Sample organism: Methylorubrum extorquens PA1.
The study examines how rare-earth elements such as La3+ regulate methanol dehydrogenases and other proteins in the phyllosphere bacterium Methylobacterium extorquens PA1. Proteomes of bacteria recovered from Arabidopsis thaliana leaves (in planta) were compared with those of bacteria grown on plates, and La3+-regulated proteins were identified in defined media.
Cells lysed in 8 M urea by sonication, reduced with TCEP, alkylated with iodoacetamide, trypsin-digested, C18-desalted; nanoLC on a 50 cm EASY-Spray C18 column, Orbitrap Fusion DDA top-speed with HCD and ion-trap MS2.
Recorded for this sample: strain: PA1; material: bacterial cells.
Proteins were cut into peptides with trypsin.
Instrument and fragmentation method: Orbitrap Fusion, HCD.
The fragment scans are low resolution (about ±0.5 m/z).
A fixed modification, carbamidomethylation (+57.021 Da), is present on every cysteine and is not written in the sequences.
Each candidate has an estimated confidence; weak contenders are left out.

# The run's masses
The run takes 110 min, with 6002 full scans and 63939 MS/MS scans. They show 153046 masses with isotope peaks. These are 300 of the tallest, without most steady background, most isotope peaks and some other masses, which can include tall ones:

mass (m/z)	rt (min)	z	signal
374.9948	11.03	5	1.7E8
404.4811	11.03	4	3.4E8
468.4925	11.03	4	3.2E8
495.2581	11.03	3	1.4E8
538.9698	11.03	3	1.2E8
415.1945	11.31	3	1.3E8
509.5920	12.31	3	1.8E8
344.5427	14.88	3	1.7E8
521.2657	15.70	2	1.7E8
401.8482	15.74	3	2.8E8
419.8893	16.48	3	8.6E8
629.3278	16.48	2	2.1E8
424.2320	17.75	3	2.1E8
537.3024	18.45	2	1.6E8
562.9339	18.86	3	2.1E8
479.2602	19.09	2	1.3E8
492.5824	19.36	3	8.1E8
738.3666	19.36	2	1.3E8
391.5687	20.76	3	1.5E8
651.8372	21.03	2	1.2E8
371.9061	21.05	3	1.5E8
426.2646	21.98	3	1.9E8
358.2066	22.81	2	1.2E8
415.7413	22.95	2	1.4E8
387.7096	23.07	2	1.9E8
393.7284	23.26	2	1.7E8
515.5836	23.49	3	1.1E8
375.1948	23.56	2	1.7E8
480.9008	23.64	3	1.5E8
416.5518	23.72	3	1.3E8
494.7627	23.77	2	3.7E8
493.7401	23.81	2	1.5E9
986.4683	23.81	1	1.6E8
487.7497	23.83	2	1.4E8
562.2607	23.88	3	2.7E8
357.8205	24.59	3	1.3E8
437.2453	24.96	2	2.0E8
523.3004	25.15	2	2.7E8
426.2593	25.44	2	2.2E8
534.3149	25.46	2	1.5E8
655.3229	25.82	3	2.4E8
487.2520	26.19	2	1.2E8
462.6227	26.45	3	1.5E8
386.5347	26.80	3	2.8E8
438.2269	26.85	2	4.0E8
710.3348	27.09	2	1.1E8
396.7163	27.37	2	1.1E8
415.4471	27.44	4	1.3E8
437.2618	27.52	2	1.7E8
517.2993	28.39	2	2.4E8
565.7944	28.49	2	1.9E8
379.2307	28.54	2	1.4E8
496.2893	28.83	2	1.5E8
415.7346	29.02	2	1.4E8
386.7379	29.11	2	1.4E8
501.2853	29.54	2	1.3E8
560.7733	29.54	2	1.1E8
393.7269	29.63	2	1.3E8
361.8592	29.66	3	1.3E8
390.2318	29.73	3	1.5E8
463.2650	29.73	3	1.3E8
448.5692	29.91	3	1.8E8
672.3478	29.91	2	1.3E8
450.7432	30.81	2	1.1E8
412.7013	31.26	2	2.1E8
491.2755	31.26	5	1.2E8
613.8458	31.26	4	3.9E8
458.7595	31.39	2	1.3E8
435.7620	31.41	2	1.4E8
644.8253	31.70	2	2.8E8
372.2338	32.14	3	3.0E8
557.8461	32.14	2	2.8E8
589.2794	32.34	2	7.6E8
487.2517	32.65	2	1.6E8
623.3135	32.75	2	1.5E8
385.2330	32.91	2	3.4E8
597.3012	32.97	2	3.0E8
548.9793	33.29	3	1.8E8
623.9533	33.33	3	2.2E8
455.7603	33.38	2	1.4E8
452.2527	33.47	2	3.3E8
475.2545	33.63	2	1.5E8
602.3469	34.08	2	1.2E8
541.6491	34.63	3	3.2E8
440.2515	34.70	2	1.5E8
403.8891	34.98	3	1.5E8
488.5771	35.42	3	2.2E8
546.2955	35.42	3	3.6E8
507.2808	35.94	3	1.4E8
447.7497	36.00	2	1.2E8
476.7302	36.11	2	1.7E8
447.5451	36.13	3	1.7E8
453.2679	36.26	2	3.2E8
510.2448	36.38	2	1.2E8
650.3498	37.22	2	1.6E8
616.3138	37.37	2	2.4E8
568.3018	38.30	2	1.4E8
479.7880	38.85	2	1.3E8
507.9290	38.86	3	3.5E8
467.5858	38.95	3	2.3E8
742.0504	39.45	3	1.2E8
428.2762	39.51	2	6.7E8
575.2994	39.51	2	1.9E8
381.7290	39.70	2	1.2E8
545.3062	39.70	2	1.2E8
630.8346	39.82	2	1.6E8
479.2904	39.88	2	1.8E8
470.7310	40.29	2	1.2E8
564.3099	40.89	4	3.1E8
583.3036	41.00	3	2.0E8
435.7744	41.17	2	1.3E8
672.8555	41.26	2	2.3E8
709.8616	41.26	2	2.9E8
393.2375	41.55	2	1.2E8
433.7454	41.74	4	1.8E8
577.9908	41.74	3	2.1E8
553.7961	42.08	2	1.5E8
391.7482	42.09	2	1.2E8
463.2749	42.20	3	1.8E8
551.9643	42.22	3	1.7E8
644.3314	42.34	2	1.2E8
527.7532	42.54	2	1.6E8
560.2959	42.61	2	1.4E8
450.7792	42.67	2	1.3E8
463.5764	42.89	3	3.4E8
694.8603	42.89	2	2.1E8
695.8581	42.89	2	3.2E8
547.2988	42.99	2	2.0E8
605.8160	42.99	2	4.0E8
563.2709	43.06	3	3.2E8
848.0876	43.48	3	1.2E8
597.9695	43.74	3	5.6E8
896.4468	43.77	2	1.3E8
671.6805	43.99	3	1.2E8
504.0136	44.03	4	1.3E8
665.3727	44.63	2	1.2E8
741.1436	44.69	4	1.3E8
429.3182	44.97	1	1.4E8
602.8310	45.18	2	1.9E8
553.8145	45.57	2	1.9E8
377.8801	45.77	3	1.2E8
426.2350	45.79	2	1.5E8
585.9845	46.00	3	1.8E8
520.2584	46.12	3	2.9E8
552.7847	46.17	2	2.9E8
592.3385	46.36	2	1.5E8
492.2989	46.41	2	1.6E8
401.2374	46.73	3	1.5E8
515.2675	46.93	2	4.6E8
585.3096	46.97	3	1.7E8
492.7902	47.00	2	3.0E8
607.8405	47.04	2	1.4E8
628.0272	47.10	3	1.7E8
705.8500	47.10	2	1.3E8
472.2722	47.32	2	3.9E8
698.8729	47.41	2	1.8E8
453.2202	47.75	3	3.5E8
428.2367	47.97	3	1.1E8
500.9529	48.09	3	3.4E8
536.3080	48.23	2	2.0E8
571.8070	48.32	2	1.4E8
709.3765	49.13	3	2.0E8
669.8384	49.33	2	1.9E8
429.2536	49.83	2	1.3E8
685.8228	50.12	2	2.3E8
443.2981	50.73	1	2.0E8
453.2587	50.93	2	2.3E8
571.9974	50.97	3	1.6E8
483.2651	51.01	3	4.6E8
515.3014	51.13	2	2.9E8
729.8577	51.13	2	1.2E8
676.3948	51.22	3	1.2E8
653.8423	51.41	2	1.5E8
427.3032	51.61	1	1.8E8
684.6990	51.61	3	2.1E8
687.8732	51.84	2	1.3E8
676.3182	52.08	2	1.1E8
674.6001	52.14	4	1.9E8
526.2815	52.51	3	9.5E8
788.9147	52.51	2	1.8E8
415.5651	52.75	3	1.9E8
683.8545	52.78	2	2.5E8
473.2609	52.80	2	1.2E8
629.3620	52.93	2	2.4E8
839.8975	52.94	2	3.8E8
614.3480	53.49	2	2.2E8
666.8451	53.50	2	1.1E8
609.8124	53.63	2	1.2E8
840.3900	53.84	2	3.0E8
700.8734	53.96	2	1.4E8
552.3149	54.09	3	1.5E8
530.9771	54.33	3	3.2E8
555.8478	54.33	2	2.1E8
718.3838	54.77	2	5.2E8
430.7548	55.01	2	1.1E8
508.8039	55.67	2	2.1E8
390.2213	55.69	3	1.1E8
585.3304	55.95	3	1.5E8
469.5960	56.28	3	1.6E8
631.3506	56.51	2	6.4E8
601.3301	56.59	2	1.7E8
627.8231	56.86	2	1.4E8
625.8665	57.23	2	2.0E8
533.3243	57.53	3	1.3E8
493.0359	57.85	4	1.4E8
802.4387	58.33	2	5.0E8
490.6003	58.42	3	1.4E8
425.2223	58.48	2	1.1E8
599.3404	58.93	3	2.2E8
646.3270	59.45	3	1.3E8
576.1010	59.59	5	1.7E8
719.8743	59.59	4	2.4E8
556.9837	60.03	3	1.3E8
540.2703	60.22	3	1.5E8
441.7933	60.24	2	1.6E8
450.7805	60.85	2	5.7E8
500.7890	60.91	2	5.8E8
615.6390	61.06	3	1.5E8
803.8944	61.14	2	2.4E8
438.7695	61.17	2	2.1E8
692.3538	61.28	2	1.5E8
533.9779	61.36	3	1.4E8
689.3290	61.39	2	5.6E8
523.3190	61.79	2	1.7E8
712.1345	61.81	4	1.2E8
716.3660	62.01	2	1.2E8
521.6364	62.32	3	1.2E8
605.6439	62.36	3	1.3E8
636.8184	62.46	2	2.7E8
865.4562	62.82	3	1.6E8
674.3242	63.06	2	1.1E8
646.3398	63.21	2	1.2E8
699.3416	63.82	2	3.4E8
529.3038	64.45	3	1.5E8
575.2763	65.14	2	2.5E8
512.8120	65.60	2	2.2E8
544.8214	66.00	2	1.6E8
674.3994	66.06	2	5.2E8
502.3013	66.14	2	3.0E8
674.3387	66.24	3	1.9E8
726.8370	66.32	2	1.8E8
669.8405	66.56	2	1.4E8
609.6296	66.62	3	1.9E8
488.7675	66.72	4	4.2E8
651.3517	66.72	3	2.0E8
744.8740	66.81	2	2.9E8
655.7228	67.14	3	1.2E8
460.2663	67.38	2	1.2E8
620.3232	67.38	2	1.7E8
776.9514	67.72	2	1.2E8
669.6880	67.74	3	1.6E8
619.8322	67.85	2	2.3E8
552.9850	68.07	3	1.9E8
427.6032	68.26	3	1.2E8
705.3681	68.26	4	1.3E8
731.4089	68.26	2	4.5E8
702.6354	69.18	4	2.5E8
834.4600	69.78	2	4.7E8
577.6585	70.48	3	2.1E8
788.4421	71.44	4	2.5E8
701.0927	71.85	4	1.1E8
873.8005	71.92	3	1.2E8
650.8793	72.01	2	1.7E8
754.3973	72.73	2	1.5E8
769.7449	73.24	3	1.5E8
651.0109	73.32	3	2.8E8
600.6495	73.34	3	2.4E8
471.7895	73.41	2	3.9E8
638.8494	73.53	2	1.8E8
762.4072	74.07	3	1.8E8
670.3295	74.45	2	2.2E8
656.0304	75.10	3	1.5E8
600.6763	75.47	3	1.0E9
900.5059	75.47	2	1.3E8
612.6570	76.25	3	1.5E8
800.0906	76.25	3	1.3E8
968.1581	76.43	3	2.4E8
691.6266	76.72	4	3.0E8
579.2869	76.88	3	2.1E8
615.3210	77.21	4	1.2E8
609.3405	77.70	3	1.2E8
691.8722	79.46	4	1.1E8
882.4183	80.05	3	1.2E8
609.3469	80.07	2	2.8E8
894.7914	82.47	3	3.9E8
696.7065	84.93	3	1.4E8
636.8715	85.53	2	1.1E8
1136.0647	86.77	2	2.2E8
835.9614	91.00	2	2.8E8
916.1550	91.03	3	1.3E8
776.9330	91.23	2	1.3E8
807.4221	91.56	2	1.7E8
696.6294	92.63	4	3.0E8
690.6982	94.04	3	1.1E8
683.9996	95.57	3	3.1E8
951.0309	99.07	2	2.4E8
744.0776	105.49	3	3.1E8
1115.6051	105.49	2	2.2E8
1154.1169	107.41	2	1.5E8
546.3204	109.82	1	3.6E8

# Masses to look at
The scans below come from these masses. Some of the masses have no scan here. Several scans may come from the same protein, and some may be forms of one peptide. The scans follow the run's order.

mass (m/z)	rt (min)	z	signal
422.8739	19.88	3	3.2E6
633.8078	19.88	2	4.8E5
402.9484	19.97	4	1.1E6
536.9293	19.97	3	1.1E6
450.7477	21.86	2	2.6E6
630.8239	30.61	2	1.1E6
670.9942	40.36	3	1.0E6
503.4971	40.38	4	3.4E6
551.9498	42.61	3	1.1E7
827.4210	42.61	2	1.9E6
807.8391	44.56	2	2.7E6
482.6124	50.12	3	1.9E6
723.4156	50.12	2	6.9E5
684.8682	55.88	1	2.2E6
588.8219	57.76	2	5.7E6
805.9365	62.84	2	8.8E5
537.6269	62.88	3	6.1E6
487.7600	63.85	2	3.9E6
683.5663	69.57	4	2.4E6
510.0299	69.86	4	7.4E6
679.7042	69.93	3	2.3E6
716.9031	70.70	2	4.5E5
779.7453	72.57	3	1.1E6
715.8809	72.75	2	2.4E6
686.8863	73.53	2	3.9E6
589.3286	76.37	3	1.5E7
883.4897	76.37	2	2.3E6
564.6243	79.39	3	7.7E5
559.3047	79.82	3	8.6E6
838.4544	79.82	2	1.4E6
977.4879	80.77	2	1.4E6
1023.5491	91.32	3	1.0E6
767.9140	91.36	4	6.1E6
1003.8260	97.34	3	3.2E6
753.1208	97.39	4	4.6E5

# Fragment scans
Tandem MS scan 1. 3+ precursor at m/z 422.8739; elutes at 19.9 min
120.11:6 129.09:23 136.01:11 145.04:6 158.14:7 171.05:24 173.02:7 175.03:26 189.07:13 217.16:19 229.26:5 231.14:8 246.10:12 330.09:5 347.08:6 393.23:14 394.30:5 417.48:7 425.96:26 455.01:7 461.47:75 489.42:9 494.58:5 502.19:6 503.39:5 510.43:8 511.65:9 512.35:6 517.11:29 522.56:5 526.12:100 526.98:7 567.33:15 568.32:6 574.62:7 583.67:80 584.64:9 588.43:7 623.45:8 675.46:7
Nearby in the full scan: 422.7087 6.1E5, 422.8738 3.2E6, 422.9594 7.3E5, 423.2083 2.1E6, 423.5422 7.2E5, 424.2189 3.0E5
Leading candidate: TDEAARTEFAR (99%)
Annotated peaks: y1 175.03, y2 246.10, y3 393.23, y5 623.45, y7²⁺ 425.96, y8²⁺ 461.47, y9²⁺ 526.12, y10²⁺ 583.67, b2 217.16, b9²⁺ 511.65, y1-NH3 158.14, y2-NH3 229.26, a2 189.07, immonium F 120.11

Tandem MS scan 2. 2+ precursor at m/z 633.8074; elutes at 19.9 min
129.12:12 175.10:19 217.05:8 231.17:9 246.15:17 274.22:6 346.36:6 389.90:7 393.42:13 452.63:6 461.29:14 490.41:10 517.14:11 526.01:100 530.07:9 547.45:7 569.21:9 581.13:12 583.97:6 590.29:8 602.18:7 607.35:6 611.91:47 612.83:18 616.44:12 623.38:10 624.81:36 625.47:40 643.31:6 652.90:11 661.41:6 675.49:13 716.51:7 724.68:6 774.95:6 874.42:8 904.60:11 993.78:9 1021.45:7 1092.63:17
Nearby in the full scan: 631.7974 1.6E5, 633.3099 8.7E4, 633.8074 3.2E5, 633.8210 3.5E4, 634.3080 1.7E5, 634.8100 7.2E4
The same neutral mass as scan 1, in a different charge state and at about the same time. Recurring here: that scan's b2, y1, y2, y3, y5, y8²⁺ and y9²⁺.
Leading candidate: TDEAARTEFAR (99%)
Annotated peaks: y1 175.10, y2 246.15, y3 393.42, y5 623.38, y8²⁺ 461.29, y9²⁺ 526.01, b2 217.05, b8 874.42, b9 1021.45, b10 1092.63, p-H2O²⁺ 624.81

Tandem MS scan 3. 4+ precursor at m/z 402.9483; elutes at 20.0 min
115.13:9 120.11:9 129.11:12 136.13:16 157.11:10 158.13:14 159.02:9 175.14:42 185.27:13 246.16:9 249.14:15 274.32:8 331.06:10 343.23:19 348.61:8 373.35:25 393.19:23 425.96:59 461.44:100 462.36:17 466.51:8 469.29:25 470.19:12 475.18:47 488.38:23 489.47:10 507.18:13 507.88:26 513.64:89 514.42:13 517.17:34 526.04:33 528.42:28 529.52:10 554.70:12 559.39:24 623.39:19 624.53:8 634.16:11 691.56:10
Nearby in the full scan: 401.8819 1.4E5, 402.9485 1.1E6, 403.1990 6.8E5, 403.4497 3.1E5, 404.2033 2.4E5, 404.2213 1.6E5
Relative to scan 2, this peptide measures about 342.16 Da heavier. Shared peaks include scan 2's y1, y2, y3, y5, y8²⁺ and y9²⁺. Shifted by that mass: that scan's b2 to 559.39 (b5 here).
Leading candidate: ADRTDEAARTEFAR (99%)
Annotated peaks: y1 175.14, y2 246.16, y3 393.19, y5 623.39, y7²⁺ 425.96, y8²⁺ 461.44, y9²⁺ 526.04, y11²⁺ 634.16, y12³⁺ 475.18, y13³⁺ 513.64, b3 343.23, b5 559.39, y1-H2O 157.11, y1-NH3 158.13, immonium F 120.11, y5 iso1 624.53

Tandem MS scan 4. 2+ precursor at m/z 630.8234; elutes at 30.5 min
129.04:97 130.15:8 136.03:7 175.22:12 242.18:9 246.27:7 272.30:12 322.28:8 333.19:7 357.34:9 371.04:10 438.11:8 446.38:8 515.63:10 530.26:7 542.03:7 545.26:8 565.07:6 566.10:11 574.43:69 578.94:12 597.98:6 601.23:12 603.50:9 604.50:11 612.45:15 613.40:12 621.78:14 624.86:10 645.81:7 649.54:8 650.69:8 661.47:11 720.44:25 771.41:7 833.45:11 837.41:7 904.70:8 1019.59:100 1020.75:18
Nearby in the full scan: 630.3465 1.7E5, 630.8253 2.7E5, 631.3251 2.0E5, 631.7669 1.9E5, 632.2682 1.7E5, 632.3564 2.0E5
Leading candidate: no reliable match

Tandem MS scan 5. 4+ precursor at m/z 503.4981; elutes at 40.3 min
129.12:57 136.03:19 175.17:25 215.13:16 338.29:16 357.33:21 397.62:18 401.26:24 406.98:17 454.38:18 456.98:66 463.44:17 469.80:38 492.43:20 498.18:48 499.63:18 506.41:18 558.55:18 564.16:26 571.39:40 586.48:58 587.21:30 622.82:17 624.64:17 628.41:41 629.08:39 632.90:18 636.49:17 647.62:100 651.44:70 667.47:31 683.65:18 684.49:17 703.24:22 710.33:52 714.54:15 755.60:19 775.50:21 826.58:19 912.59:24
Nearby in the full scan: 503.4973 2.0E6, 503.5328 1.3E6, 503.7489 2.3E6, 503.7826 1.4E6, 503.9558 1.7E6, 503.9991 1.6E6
Leading candidate: AGERVDLVCVHAEDGVER (90%)
Annotated peaks: y1 175.17, y7 775.50, y8 912.59, y8²⁺ 456.98, y9²⁺ 506.41, y9³⁺ 338.29, y10²⁺ 586.48, y17³⁺ 647.62, b2 129.12, b6 628.41, y12-H2O²⁺ 683.65

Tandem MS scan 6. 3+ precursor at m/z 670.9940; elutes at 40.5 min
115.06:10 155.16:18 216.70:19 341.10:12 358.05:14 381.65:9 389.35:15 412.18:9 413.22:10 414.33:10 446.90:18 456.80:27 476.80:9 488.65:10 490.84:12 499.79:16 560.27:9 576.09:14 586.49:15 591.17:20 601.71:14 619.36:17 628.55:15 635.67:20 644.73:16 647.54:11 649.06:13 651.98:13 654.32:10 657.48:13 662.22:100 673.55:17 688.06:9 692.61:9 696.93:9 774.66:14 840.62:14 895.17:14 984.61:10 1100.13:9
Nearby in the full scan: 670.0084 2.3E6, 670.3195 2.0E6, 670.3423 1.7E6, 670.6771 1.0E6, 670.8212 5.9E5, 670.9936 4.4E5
Same neutral mass as scan 5, at another charge and at about the same time. Shared peaks include that scan's y8²⁺, y10²⁺ and y17³⁺.
Leading candidate: AGERVDLVCVHAEDGVER (75%)
Annotated peaks: y8²⁺ 456.80, y10²⁺ 586.49, y11²⁺ 635.67, y12²⁺ 692.61, y17³⁺ 647.54, b4 414.33, b8 840.62, b11³⁺ 413.22, b12²⁺ 654.32, y16³⁺ or b6 628.55

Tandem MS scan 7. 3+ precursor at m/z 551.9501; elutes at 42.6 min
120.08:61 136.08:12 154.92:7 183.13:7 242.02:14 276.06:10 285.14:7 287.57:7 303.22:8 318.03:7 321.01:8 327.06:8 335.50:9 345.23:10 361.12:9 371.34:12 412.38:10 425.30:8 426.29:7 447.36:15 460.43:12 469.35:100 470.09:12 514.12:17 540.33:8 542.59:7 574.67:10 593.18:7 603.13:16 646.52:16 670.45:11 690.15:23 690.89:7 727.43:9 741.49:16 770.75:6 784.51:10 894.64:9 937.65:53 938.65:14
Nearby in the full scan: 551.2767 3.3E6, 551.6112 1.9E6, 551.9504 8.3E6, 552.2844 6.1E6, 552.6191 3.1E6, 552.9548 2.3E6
Leading candidate: AGFSSGPLPVATEHQR (99%)
Annotated peaks: y2 303.22, y5 670.45, y6 741.49, y6²⁺ 371.34, y8 937.65, y8²⁺ 469.35, y10²⁺ 574.67, y11²⁺ 603.13, y12²⁺ 646.52, y13²⁺ 690.15, b3 276.06, b4-H2O or y9-H2O³⁺ 345.23, y8-H2O²⁺ or y13³⁺ 460.43, immonium F 120.08, y8 iso1 938.65

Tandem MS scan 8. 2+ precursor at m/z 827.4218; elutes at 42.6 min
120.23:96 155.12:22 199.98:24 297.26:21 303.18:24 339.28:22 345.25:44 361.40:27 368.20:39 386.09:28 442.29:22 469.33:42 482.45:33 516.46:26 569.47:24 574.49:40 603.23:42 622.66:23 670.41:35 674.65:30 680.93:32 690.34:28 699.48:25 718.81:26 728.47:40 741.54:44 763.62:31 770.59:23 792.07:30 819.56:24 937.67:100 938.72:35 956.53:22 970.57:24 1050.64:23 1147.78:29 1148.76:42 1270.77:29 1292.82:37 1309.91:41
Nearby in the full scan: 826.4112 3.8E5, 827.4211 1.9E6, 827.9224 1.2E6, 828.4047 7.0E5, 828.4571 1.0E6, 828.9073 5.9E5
Same neutral mass as scan 7, at another charge and at about the same time. Shared peaks include that scan's y2, y5, y6, y8, y8²⁺, y10²⁺, y11²⁺ and y13²⁺.
Leading candidate: AGFSSGPLPVATEHQR (99%)
Annotated peaks: y2 303.18, y4 569.47, y5 670.41, y6 741.54, y8 937.67, y8²⁺ 469.33, y9 1050.64, y10 1147.78, y10²⁺ 574.49, y11²⁺ 603.23, y13²⁺ 690.34, y14²⁺ 763.62, y15²⁺ 792.07, b4-H2O 345.25, b8-H2O 699.48, immonium F 120.23, y8 iso1 938.72

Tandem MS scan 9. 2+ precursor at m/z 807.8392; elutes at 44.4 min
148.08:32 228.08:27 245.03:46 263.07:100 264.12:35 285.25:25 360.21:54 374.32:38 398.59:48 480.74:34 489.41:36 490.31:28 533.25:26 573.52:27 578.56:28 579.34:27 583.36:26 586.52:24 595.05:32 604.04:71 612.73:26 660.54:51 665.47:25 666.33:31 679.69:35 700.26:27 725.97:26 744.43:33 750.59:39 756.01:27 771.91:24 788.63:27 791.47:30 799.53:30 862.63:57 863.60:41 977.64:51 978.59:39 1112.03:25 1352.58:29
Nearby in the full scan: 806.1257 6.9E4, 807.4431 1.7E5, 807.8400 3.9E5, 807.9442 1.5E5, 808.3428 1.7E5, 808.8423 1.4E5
Leading candidate: INGGHVNGLDMDEDE (99%)
Annotated peaks: y1 148.08, y2 263.07, b2 228.08, b3 285.25, b6 578.56, b9 862.63, b10 977.64, b10²⁺ 489.41, b12²⁺ 612.73, b13 1352.58, b10 iso1 978.59

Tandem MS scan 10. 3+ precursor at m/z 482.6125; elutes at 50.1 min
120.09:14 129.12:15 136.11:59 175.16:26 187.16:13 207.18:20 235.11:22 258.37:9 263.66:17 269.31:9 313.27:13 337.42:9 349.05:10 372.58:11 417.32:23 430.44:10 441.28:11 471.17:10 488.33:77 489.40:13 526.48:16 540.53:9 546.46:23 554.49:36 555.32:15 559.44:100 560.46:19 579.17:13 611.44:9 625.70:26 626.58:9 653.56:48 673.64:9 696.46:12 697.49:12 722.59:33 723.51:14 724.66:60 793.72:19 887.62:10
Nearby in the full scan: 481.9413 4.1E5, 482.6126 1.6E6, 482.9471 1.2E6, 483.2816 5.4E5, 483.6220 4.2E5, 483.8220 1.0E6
Leading candidate: IRNGLVAYAALER (99%)
Annotated peaks: y1 175.16, y3 417.32, y4 488.33, y5 559.44, y6 722.59, y7 793.72, b4 441.28, b5 554.49, b6 653.56, b7 724.66, b8 887.62, a5 526.48, immonium Y 136.11, y4 iso1 489.40, b5 iso1 555.32, y5 iso1 560.46, y6 iso1 723.51

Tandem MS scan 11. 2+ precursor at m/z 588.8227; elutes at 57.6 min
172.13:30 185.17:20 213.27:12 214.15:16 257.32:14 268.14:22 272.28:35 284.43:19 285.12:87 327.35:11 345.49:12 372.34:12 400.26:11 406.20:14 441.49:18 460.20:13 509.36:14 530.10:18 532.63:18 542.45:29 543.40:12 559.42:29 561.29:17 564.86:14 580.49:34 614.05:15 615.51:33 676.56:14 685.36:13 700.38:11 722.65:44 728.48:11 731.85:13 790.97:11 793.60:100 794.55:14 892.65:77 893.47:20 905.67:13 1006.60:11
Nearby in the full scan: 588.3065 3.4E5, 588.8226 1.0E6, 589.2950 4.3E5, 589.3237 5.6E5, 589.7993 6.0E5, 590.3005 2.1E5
Against scan 10, the neutral mass is about 269.18 Da lighter. Recurring here: scan 10's y5, y6 and y7. Shifted by that mass: that scan's b4 to 172.13 (b2 here), b5 to 285.12 (b3 here).
Leading candidate: NGLVAYAALER (99%)
Annotated peaks: y5 559.42, y6 722.65, y7 793.60, y8 892.65, b2 172.13, b3 285.12, y3-NH3 400.26, y5-NH3 542.45, b3-NH3 268.14, a3 257.32, y5-NH3 iso1 543.40, y7 iso1 794.55, y8 iso1 893.47

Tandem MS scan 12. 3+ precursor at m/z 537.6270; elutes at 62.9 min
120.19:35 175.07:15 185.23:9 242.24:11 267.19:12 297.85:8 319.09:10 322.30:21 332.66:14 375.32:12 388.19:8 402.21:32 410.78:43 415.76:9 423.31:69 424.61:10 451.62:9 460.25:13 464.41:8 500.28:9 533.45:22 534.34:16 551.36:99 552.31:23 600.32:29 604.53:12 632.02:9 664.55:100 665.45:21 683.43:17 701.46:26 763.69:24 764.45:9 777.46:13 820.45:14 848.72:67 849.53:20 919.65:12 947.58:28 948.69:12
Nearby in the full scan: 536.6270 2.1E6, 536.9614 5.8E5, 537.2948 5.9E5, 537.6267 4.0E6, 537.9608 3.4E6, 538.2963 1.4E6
Leading candidate: ASLRGDTFVLQTFR (99%)
Annotated peaks: y1 175.07, y2 322.30, y3 423.31, y4 551.36, y5 664.55, y6 763.69, b6 600.32, b7 701.46, b8 848.72, b8²⁺ 424.61, b9 947.58, y4-H2O 533.45, b7-H2O 683.43, b8-H2O²⁺ 415.76, immonium F 120.19, y4 iso1 552.31, y5 iso1 665.45, b8 iso1 849.53, b9 iso1 948.69

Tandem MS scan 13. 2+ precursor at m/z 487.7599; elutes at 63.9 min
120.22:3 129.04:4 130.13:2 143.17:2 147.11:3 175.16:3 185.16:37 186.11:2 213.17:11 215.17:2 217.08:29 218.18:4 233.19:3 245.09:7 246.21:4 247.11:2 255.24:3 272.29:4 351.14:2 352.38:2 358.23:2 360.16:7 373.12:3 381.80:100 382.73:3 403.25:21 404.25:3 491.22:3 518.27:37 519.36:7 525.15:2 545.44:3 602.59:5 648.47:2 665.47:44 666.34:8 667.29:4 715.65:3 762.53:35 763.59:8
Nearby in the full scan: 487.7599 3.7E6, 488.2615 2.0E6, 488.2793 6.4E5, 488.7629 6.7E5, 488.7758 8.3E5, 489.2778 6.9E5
Leading candidate: LVPFDMPR (99%)
Annotated peaks: y1 175.16, y2 272.29, y3 403.25, y4 518.27, y5 665.47, y6 762.53, y6²⁺ 381.80, b2 213.17, y2-NH3 255.24, y5-NH3 648.47, a2 185.16, immonium F 120.22, y3 iso1 404.25, y4 iso1 519.36, y5 iso1 666.34, y6 iso1 763.59

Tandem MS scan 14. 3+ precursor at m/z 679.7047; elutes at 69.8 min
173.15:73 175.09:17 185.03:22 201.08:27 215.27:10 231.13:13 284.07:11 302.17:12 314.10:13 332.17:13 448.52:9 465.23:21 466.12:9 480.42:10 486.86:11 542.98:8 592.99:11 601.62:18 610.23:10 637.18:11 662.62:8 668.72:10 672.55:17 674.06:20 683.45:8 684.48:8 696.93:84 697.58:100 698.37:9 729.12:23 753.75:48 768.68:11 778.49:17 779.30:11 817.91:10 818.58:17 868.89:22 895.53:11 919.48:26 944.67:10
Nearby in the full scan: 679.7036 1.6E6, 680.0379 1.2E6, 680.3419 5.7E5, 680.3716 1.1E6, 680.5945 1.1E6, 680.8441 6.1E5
Leading candidate: SLTTEIPGITELVGHAKDR (99%)
Annotated peaks: y1 175.09, y6 683.45, y8 895.53, y13²⁺ 696.93, y13³⁺ 465.23, y14²⁺ 753.75, y15²⁺ 817.91, y16²⁺ 868.89, y17²⁺ 919.48, b2 201.08, b3 302.17, b3-H2O 284.07, a2 173.15, p-H2O³⁺ 674.06

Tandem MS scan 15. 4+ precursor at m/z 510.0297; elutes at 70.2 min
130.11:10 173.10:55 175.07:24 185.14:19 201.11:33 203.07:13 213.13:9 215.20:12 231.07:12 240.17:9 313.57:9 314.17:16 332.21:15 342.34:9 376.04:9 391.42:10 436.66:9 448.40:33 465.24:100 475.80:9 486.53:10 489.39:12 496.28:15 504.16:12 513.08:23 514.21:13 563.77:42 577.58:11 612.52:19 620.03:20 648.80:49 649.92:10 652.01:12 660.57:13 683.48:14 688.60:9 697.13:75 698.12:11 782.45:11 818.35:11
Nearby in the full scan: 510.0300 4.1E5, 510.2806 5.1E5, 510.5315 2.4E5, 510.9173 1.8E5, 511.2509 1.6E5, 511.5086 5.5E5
The same neutral mass as scan 14, at another charge and at about the same time. The peaks in common include that scan's b2, y1, y6, y13²⁺, y13³⁺ and y15²⁺.
Leading candidate: SLTTEIPGITELVGHAKDR (99%)
Annotated peaks: y1 175.07, y4 489.39, y6 683.48, y7 782.45, y9²⁺ 513.08, y10²⁺ 563.77, y10³⁺ 376.04, y11²⁺ 620.03, y12²⁺ 648.80, y13²⁺ 697.13, y13³⁺ 465.24, y15²⁺ 818.35, b2 201.11, a2 173.10, y6²⁺ or y9³⁺ 342.34

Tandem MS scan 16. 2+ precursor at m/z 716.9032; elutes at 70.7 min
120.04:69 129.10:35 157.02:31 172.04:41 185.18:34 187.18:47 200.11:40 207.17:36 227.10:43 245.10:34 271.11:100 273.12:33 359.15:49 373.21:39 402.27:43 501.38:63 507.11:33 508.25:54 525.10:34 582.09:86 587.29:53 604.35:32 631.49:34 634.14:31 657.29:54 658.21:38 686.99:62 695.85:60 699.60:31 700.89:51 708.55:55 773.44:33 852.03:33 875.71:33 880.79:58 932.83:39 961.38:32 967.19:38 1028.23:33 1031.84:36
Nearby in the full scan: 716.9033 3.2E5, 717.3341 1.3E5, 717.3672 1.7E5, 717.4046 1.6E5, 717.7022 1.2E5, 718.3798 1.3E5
Leading candidate: [Carbamyl]-QVMVFKPSNVLK (90%)
Annotated peaks: y3 359.15, y6 657.29, y8 932.83, y9 1031.84, y10²⁺ 582.09, b1 172.04, b2 271.11, b3 402.27, b4 501.38, y1-H2O 129.10, immonium F 120.04

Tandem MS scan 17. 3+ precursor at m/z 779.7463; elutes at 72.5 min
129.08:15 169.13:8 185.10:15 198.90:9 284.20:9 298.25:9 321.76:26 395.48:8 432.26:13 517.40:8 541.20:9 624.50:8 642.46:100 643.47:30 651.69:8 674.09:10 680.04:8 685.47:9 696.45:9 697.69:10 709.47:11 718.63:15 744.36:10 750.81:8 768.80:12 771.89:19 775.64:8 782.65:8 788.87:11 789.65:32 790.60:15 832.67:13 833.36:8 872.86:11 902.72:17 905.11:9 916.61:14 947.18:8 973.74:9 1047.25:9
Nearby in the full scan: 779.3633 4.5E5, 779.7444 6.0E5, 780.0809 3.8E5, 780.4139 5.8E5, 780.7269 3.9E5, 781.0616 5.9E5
Leading candidate: AIAKGPETLAEDPAALFPGAGANR (90%)
Annotated peaks: y7 642.46, y7²⁺ 321.76, y8 789.65, y8²⁺ 395.48, y9 902.72, y10 973.74, b8 768.80, y7-H2O 624.50, b14-H2O²⁺ 674.09, b15²⁺ or y22³⁺ 718.63, y7 iso1 643.47, y8 iso1 790.60

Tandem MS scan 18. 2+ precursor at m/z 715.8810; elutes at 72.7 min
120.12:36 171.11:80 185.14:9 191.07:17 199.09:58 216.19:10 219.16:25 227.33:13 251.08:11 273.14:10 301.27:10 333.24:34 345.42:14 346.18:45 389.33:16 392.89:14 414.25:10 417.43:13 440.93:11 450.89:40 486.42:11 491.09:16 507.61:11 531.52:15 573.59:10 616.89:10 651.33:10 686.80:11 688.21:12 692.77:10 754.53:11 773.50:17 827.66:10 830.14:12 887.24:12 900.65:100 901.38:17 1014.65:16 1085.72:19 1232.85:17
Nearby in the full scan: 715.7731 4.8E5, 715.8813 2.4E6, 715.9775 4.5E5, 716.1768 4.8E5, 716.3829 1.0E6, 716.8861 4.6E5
Leading candidate: VVFANPDDLAELK (99%)
Annotated peaks: y3 389.33, y5 573.59, y8 900.65, y8²⁺ 450.89, y9 1014.65, y10 1085.72, y11 1232.85, y11²⁺ 616.89, b2 199.09, b3 346.18, b4 417.43, b5 531.52, a2 171.11, immonium F 120.12

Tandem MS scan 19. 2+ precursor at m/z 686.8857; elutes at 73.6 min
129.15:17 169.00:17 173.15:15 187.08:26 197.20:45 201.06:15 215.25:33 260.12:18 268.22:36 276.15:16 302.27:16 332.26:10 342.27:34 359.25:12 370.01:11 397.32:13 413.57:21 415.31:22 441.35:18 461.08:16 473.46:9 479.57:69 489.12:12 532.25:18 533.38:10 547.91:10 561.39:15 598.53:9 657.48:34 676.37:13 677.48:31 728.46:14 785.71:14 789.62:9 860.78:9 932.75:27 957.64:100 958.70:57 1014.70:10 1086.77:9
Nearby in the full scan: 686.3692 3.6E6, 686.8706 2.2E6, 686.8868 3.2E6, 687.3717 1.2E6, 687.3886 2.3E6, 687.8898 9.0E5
Compared with scan 16, the neutral mass is about 60.03 Da lighter. The peaks in common include scan 16's y6 and y8. Shifted by that mass: that scan's b3 to 342.27, b4 to 441.35.
Leading candidate: [Gln->pyro-Glu]-QVMVFKPSNVLK (99%)
Annotated peaks: y4 473.46, y6 657.48, y7 785.71, y8 932.75, b3 342.27, b4 441.35, y1-H2O 129.15, b9 or y9-NH3 1014.70, p-H2O²⁺ 677.48

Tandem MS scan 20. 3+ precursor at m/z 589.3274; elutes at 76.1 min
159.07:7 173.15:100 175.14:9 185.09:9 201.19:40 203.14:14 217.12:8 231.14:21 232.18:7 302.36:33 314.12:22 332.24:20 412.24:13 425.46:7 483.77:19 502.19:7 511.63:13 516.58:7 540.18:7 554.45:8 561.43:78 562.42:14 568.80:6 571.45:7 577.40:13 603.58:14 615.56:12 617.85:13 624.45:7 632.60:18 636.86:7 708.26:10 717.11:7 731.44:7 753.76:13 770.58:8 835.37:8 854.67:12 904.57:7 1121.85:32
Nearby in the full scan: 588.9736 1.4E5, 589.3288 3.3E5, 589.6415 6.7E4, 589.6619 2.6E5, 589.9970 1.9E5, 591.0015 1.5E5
Against scan 15, the neutral mass is about 271.13 Da lighter. Recurring here: that scan's b2. Moved by the same mass, divided by the ion's charge: scan 15's y6 to 412.24 (y4 here), y7 to 511.63 (y5 here), y13²⁺ to 561.43 (y11²⁺ here).
Leading candidate: SLTTEIPGITELVGHAK (99%)
Annotated peaks: y4 412.24, y5 511.63, y6 624.45, y7 753.76, y8 854.67, y11 1121.85, y11²⁺ 561.43, y12²⁺ 617.85, b2 201.19, b3 302.36, a2 173.15

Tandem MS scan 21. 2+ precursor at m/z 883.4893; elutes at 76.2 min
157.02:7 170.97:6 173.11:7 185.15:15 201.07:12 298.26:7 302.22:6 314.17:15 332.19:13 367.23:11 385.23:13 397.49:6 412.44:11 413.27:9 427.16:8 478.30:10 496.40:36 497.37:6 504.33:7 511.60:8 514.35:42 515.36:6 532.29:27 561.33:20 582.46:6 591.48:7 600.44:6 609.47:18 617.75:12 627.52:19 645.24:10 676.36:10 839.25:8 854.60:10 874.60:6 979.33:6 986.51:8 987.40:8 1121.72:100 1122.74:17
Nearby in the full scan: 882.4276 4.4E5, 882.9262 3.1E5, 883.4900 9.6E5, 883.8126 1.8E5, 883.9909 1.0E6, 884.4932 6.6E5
The same neutral mass as scan 20, in a different charge state and at about the same time. The peaks in common include that scan's b2, b3, y4, y5, y8, y11 and y11²⁺.
Leading candidate: SLTTEIPGITELVGHAK (90%)
Annotated peaks: y4 412.44, y5 511.60, y8 854.60, y11 1121.72, y11²⁺ 561.33, b2 201.07, b3 302.22, b5 532.29, b6 645.24, b4-H2O 385.23, b5-H2O 514.35, b6-H2O 627.52, a2 173.11, a5 504.33, p-H2O²⁺ 874.60, b5-H2O iso1 515.36, y11 iso1 1122.74

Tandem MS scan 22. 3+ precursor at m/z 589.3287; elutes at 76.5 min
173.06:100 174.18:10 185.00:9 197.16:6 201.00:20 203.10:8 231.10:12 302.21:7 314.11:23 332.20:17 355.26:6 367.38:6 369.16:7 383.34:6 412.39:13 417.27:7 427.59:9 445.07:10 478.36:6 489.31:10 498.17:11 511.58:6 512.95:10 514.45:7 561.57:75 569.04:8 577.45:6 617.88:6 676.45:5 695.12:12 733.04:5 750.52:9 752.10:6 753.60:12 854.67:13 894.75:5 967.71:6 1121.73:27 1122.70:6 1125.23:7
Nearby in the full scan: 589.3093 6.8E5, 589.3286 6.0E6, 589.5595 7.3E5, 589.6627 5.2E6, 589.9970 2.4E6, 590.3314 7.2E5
Same neutral mass as scan 21, in a different charge state and at about the same time. Recurring here: scan 21's b3, y4, y5, y8, y11 and y11²⁺.
Leading candidate: SLTTEIPGITELVGHAK (99%)
Annotated peaks: y3 355.26, y4 412.39, y5 511.58, y7 753.60, y8 854.67, y9 967.71, y10²⁺ 512.95, y11 1121.73, y11²⁺ 561.57, y12²⁺ 617.88, y14²⁺ 733.04, y14³⁺ 489.31, b3 302.21, b5-H2O 514.45, b9-H2O 894.75, a2 173.06, y11 iso1 1122.70

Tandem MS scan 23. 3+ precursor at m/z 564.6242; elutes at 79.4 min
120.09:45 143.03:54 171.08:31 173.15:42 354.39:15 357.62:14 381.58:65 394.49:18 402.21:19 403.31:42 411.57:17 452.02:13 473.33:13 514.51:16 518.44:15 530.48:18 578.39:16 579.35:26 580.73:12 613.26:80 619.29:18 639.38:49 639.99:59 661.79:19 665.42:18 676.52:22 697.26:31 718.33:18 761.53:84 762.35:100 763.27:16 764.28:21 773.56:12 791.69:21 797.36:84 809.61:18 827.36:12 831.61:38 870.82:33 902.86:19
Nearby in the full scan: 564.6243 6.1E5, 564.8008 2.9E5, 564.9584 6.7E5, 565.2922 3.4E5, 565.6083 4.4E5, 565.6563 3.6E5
Against scan 13, the neutral mass is about 717.35 Da heavier. Shared peaks include scan 13's y3, y4, y5 and y6.
Leading candidate: VAEDFRLVPFDMPR (99%)
Annotated peaks: y3 403.31, y4 518.44, y5 665.42, y6 762.35, y10²⁺ 639.38, y11²⁺ 697.26, y12²⁺ 761.53, y13²⁺ 797.36, b2 171.08, b6 718.33, b7 831.61, b9²⁺ 514.51, a2 143.03, immonium F 120.09, y6 iso1 763.27

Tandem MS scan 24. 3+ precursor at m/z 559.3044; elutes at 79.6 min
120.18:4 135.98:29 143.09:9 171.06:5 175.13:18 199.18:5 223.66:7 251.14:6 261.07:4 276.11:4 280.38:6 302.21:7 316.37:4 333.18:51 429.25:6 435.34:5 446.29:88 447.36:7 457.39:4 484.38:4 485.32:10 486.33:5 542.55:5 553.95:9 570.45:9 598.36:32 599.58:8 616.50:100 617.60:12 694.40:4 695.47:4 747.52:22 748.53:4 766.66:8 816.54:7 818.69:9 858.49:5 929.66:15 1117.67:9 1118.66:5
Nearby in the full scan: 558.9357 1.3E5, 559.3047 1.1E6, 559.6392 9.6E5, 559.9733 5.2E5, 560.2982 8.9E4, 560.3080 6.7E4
Leading candidate: YALHIPYAMGLIGTR (99%)
Annotated peaks: y1 175.13, y2 276.11, y3 333.18, y4 446.29, y4²⁺ 223.66, y5²⁺ 280.38, y6 616.50, y7 747.52, y8 818.69, b4 485.32, b5 598.36, b6 695.47, b7 858.49, b8 929.66, b10 1117.67, y3-NH3 316.37, y4-NH3 429.25, y5-NH3 542.55, a5 570.45, immonium Y 135.98, y4 iso1 447.36, y6 iso1 617.60, y7 iso1 748.53, b10 iso1 1118.66

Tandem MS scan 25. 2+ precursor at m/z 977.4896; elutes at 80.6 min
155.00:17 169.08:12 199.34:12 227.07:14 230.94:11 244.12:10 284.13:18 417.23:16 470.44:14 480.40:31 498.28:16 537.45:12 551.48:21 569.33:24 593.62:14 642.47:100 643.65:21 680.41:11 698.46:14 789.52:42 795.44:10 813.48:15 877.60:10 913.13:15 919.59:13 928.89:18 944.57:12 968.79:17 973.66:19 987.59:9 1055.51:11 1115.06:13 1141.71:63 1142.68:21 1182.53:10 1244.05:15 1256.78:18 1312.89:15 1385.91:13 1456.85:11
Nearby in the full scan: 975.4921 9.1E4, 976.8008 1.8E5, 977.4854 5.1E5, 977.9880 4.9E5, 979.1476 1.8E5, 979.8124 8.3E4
Compared with scan 17, this peptide measures about 383.25 Da lighter. The peaks in common include scan 17's y7, y8 and y10.
Leading candidate: GPETLAEDPAALFPGAGANR (99%)
Annotated peaks: y4 417.23, y7 642.47, y8 789.52, y10 973.66, y12 1141.71, y13 1256.78, y14 1385.91, y15 1456.85, b3 284.13, b5 498.28, b6 569.33, b7 698.46, b8 813.48, b13 1312.89, b5-H2O 480.40, b6-H2O 551.48, b7-H2O 680.41, b8-H2O 795.44, a5 or y5-H2O 470.44, p-H2O²⁺ 968.79, y7 iso1 643.65, y12 iso1 1142.68

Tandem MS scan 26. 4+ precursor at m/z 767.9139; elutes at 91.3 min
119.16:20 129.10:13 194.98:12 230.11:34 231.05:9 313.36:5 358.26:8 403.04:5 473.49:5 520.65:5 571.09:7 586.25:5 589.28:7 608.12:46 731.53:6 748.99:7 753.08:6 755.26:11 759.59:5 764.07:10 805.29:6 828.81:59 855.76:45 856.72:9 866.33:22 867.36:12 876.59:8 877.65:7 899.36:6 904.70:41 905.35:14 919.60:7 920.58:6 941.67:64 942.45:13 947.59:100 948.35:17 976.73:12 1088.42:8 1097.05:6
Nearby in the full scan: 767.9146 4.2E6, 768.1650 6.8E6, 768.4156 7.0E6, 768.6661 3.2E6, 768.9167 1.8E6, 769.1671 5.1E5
Leading candidate: TQQDLGYAQLLKPLIGDPLKATDADIDR (90%)
Annotated peaks: y5 589.28, y7 805.29, y8 876.59, y11²⁺ 608.12, y16²⁺ 855.76, y16³⁺ 571.09, y21³⁺ 755.26, y23³⁺ 828.81, y24³⁺ 866.33, y25³⁺ 904.70, y26³⁺ 947.59, b2 230.11, b3 358.26, b4 473.49, b5 586.25, b20-H2O²⁺ or y20-NH3²⁺ 1088.42

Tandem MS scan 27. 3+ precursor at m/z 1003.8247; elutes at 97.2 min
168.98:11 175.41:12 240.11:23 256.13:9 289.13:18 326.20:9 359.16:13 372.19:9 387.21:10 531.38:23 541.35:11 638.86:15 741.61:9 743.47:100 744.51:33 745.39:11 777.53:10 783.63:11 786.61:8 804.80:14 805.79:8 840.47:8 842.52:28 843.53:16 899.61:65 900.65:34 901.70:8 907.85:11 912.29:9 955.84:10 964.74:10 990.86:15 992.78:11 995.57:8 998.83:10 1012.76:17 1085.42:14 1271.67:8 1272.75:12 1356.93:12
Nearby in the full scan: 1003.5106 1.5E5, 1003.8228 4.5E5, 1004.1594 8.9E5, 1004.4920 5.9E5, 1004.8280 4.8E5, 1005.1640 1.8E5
Leading candidate: LAAMEAMWHTEPAPAAFTAIGVPDLENR (90%)
Annotated peaks: y1 175.41, y2 289.13, y4 531.38, y6 743.47, y6²⁺ 372.19, y7 842.52, y8 899.61, y9 1012.76, b3 256.13, b4 387.21, b11 1271.67, b15²⁺ 804.80, y9-NH3 995.57, y6 iso1 744.51, y7 iso1 843.53, y8 iso1 900.65

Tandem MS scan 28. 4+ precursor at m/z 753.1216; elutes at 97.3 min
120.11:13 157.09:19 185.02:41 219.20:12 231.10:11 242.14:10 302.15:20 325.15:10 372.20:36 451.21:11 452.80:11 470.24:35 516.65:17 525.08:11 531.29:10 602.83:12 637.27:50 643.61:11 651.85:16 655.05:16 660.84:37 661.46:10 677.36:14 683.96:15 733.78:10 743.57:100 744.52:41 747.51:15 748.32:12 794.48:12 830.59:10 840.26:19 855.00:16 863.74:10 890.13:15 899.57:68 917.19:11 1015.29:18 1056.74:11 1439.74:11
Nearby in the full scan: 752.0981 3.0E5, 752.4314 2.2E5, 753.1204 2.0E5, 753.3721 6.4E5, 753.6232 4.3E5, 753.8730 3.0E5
The same neutral mass as scan 27, at another charge and at about the same time. Shared peaks include that scan's y4, y6, y6²⁺ and y8.
Leading candidate: LAAMEAMWHTEPAPAAFTAIGVPDLENR (85%)
Annotated peaks: y4 531.29, y6 743.57, y6²⁺ 372.20, y8 899.57, b2 185.02, b8²⁺ 452.80, b13 1439.74, b16²⁺ 840.26, y1-H2O or a2 157.09, immonium F 120.11, y6 iso1 744.52

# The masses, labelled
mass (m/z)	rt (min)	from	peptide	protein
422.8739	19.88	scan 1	TDEAARTEFAR	Cytochrome d terminal oxidase subunit 1 (A0A1S1P032)
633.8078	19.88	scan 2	TDEAARTEFAR	Cytochrome d terminal oxidase subunit 1 (A0A1S1P032)
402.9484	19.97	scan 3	ADRTDEAARTEFAR	Cytochrome d terminal oxidase subunit 1 (A0A1S1P032)
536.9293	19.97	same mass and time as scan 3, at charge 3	ADRTDEAARTEFAR	Cytochrome d terminal oxidase subunit 1 (A0A1S1P032)
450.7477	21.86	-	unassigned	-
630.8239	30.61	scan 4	unassigned	-
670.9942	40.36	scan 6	AGERVDLVCVHAEDGVER (uncertain)	Oxidoreductase alpha (Molybdopterin) subunit (B7KZJ4), if the peptide is right
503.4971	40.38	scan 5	AGERVDLVCVHAEDGVER	Oxidoreductase alpha (Molybdopterin) subunit (B7KZJ4)
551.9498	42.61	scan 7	AGFSSGPLPVATEHQR	Oxidoreductase alpha (Molybdopterin) subunit (B7KZJ4)
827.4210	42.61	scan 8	AGFSSGPLPVATEHQR	Oxidoreductase alpha (Molybdopterin) subunit (B7KZJ4)
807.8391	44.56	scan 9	INGGHVNGLDMDEDE	ihfA
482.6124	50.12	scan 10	IRNGLVAYAALER	Cytochrome d terminal oxidase subunit 1 (A0A1S1P032)
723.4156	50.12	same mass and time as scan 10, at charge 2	IRNGLVAYAALER	Cytochrome d terminal oxidase subunit 1 (A0A1S1P032)
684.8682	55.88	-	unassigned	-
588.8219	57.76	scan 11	NGLVAYAALER	Cytochrome d terminal oxidase subunit 1 (A0A1S1P032)
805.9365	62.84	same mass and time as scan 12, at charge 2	ASLRGDTFVLQTFR	Oxidoreductase alpha (Molybdopterin) subunit (B7KZJ4)
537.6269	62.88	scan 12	ASLRGDTFVLQTFR	Oxidoreductase alpha (Molybdopterin) subunit (B7KZJ4)
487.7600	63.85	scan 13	LVPFDMPR	Oxidoreductase alpha (Molybdopterin) subunit (B7KZJ4)
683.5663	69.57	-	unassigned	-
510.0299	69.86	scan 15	SLTTEIPGITELVGHAKDR	Cytochrome d terminal oxidase subunit 1 (A0A1S1P032)
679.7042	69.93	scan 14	SLTTEIPGITELVGHAKDR	Cytochrome d terminal oxidase subunit 1 (A0A1S1P032)
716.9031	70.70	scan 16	[Carbamyl]-QVMVFKPSNVLK	ihfA
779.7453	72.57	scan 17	AIAKGPETLAEDPAALFPGAGANR	Cytochrome d terminal oxidase subunit 1 (A0A1S1P032)
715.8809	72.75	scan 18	VVFANPDDLAELK	Oxidoreductase alpha (Molybdopterin) subunit (B7KZJ4)
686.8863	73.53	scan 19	[Gln->pyro-Glu]-QVMVFKPSNVLK	ihfA
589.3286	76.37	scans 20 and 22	SLTTEIPGITELVGHAK	Cytochrome d terminal oxidase subunit 1 (A0A1S1P032)
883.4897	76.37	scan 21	SLTTEIPGITELVGHAK	Cytochrome d terminal oxidase subunit 1 (A0A1S1P032)
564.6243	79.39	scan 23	VAEDFRLVPFDMPR	Oxidoreductase alpha (Molybdopterin) subunit (B7KZJ4)
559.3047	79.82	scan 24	YALHIPYAMGLIGTR	Cytochrome d terminal oxidase subunit 1 (A0A1S1P032)
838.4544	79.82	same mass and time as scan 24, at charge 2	YALHIPYAMGLIGTR	Cytochrome d terminal oxidase subunit 1 (A0A1S1P032)
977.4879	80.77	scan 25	GPETLAEDPAALFPGAGANR	Cytochrome d terminal oxidase subunit 1 (A0A1S1P032)
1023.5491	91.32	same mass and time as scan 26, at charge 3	TQQDLGYAQLLKPLIGDPLKATDADIDR	Cytochrome d terminal oxidase subunit 1 (A0A1S1P032)
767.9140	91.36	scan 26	TQQDLGYAQLLKPLIGDPLKATDADIDR	Cytochrome d terminal oxidase subunit 1 (A0A1S1P032)
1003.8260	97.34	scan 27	LAAMEAMWHTEPAPAAFTAIGVPDLENR	a variant or close relative of Cytochrome d terminal oxidase subunit 1 (A0A1S1P032)
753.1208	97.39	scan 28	LAAMEAMWHTEPAPAAFTAIGVPDLENR	a variant or close relative of Cytochrome d terminal oxidase subunit 1 (A0A1S1P032)

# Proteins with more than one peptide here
- Scans 1, 2, 3, 10, 11, 14, 15, 17, 20, 21, 22, 24, 25, 26, 27 and 28: 11 peptides of Cytochrome d terminal oxidase subunit 1 (BK022_26245, A0A1S1P032, Methylorubrum extorquens) or of its close relatives.
- Scans 5, 7, 8, 12, 13, 18 and 23: 6 peptides of Oxidoreductase alpha (Molybdopterin) subunit (Mchl_2381, B7KZJ4, Methylorubrum extorquens). These scans cover residues 625-654, 679-691 and 694-725 of its 772 residues. Scan 6 may belong here too.
- Scans 9, 16 and 19: 2 peptides of Integration host factor subunit alpha (ihfA, A9W4E5, Methylorubrum extorquens). These scans cover residues 80-91 and 94-108 of its 108 residues.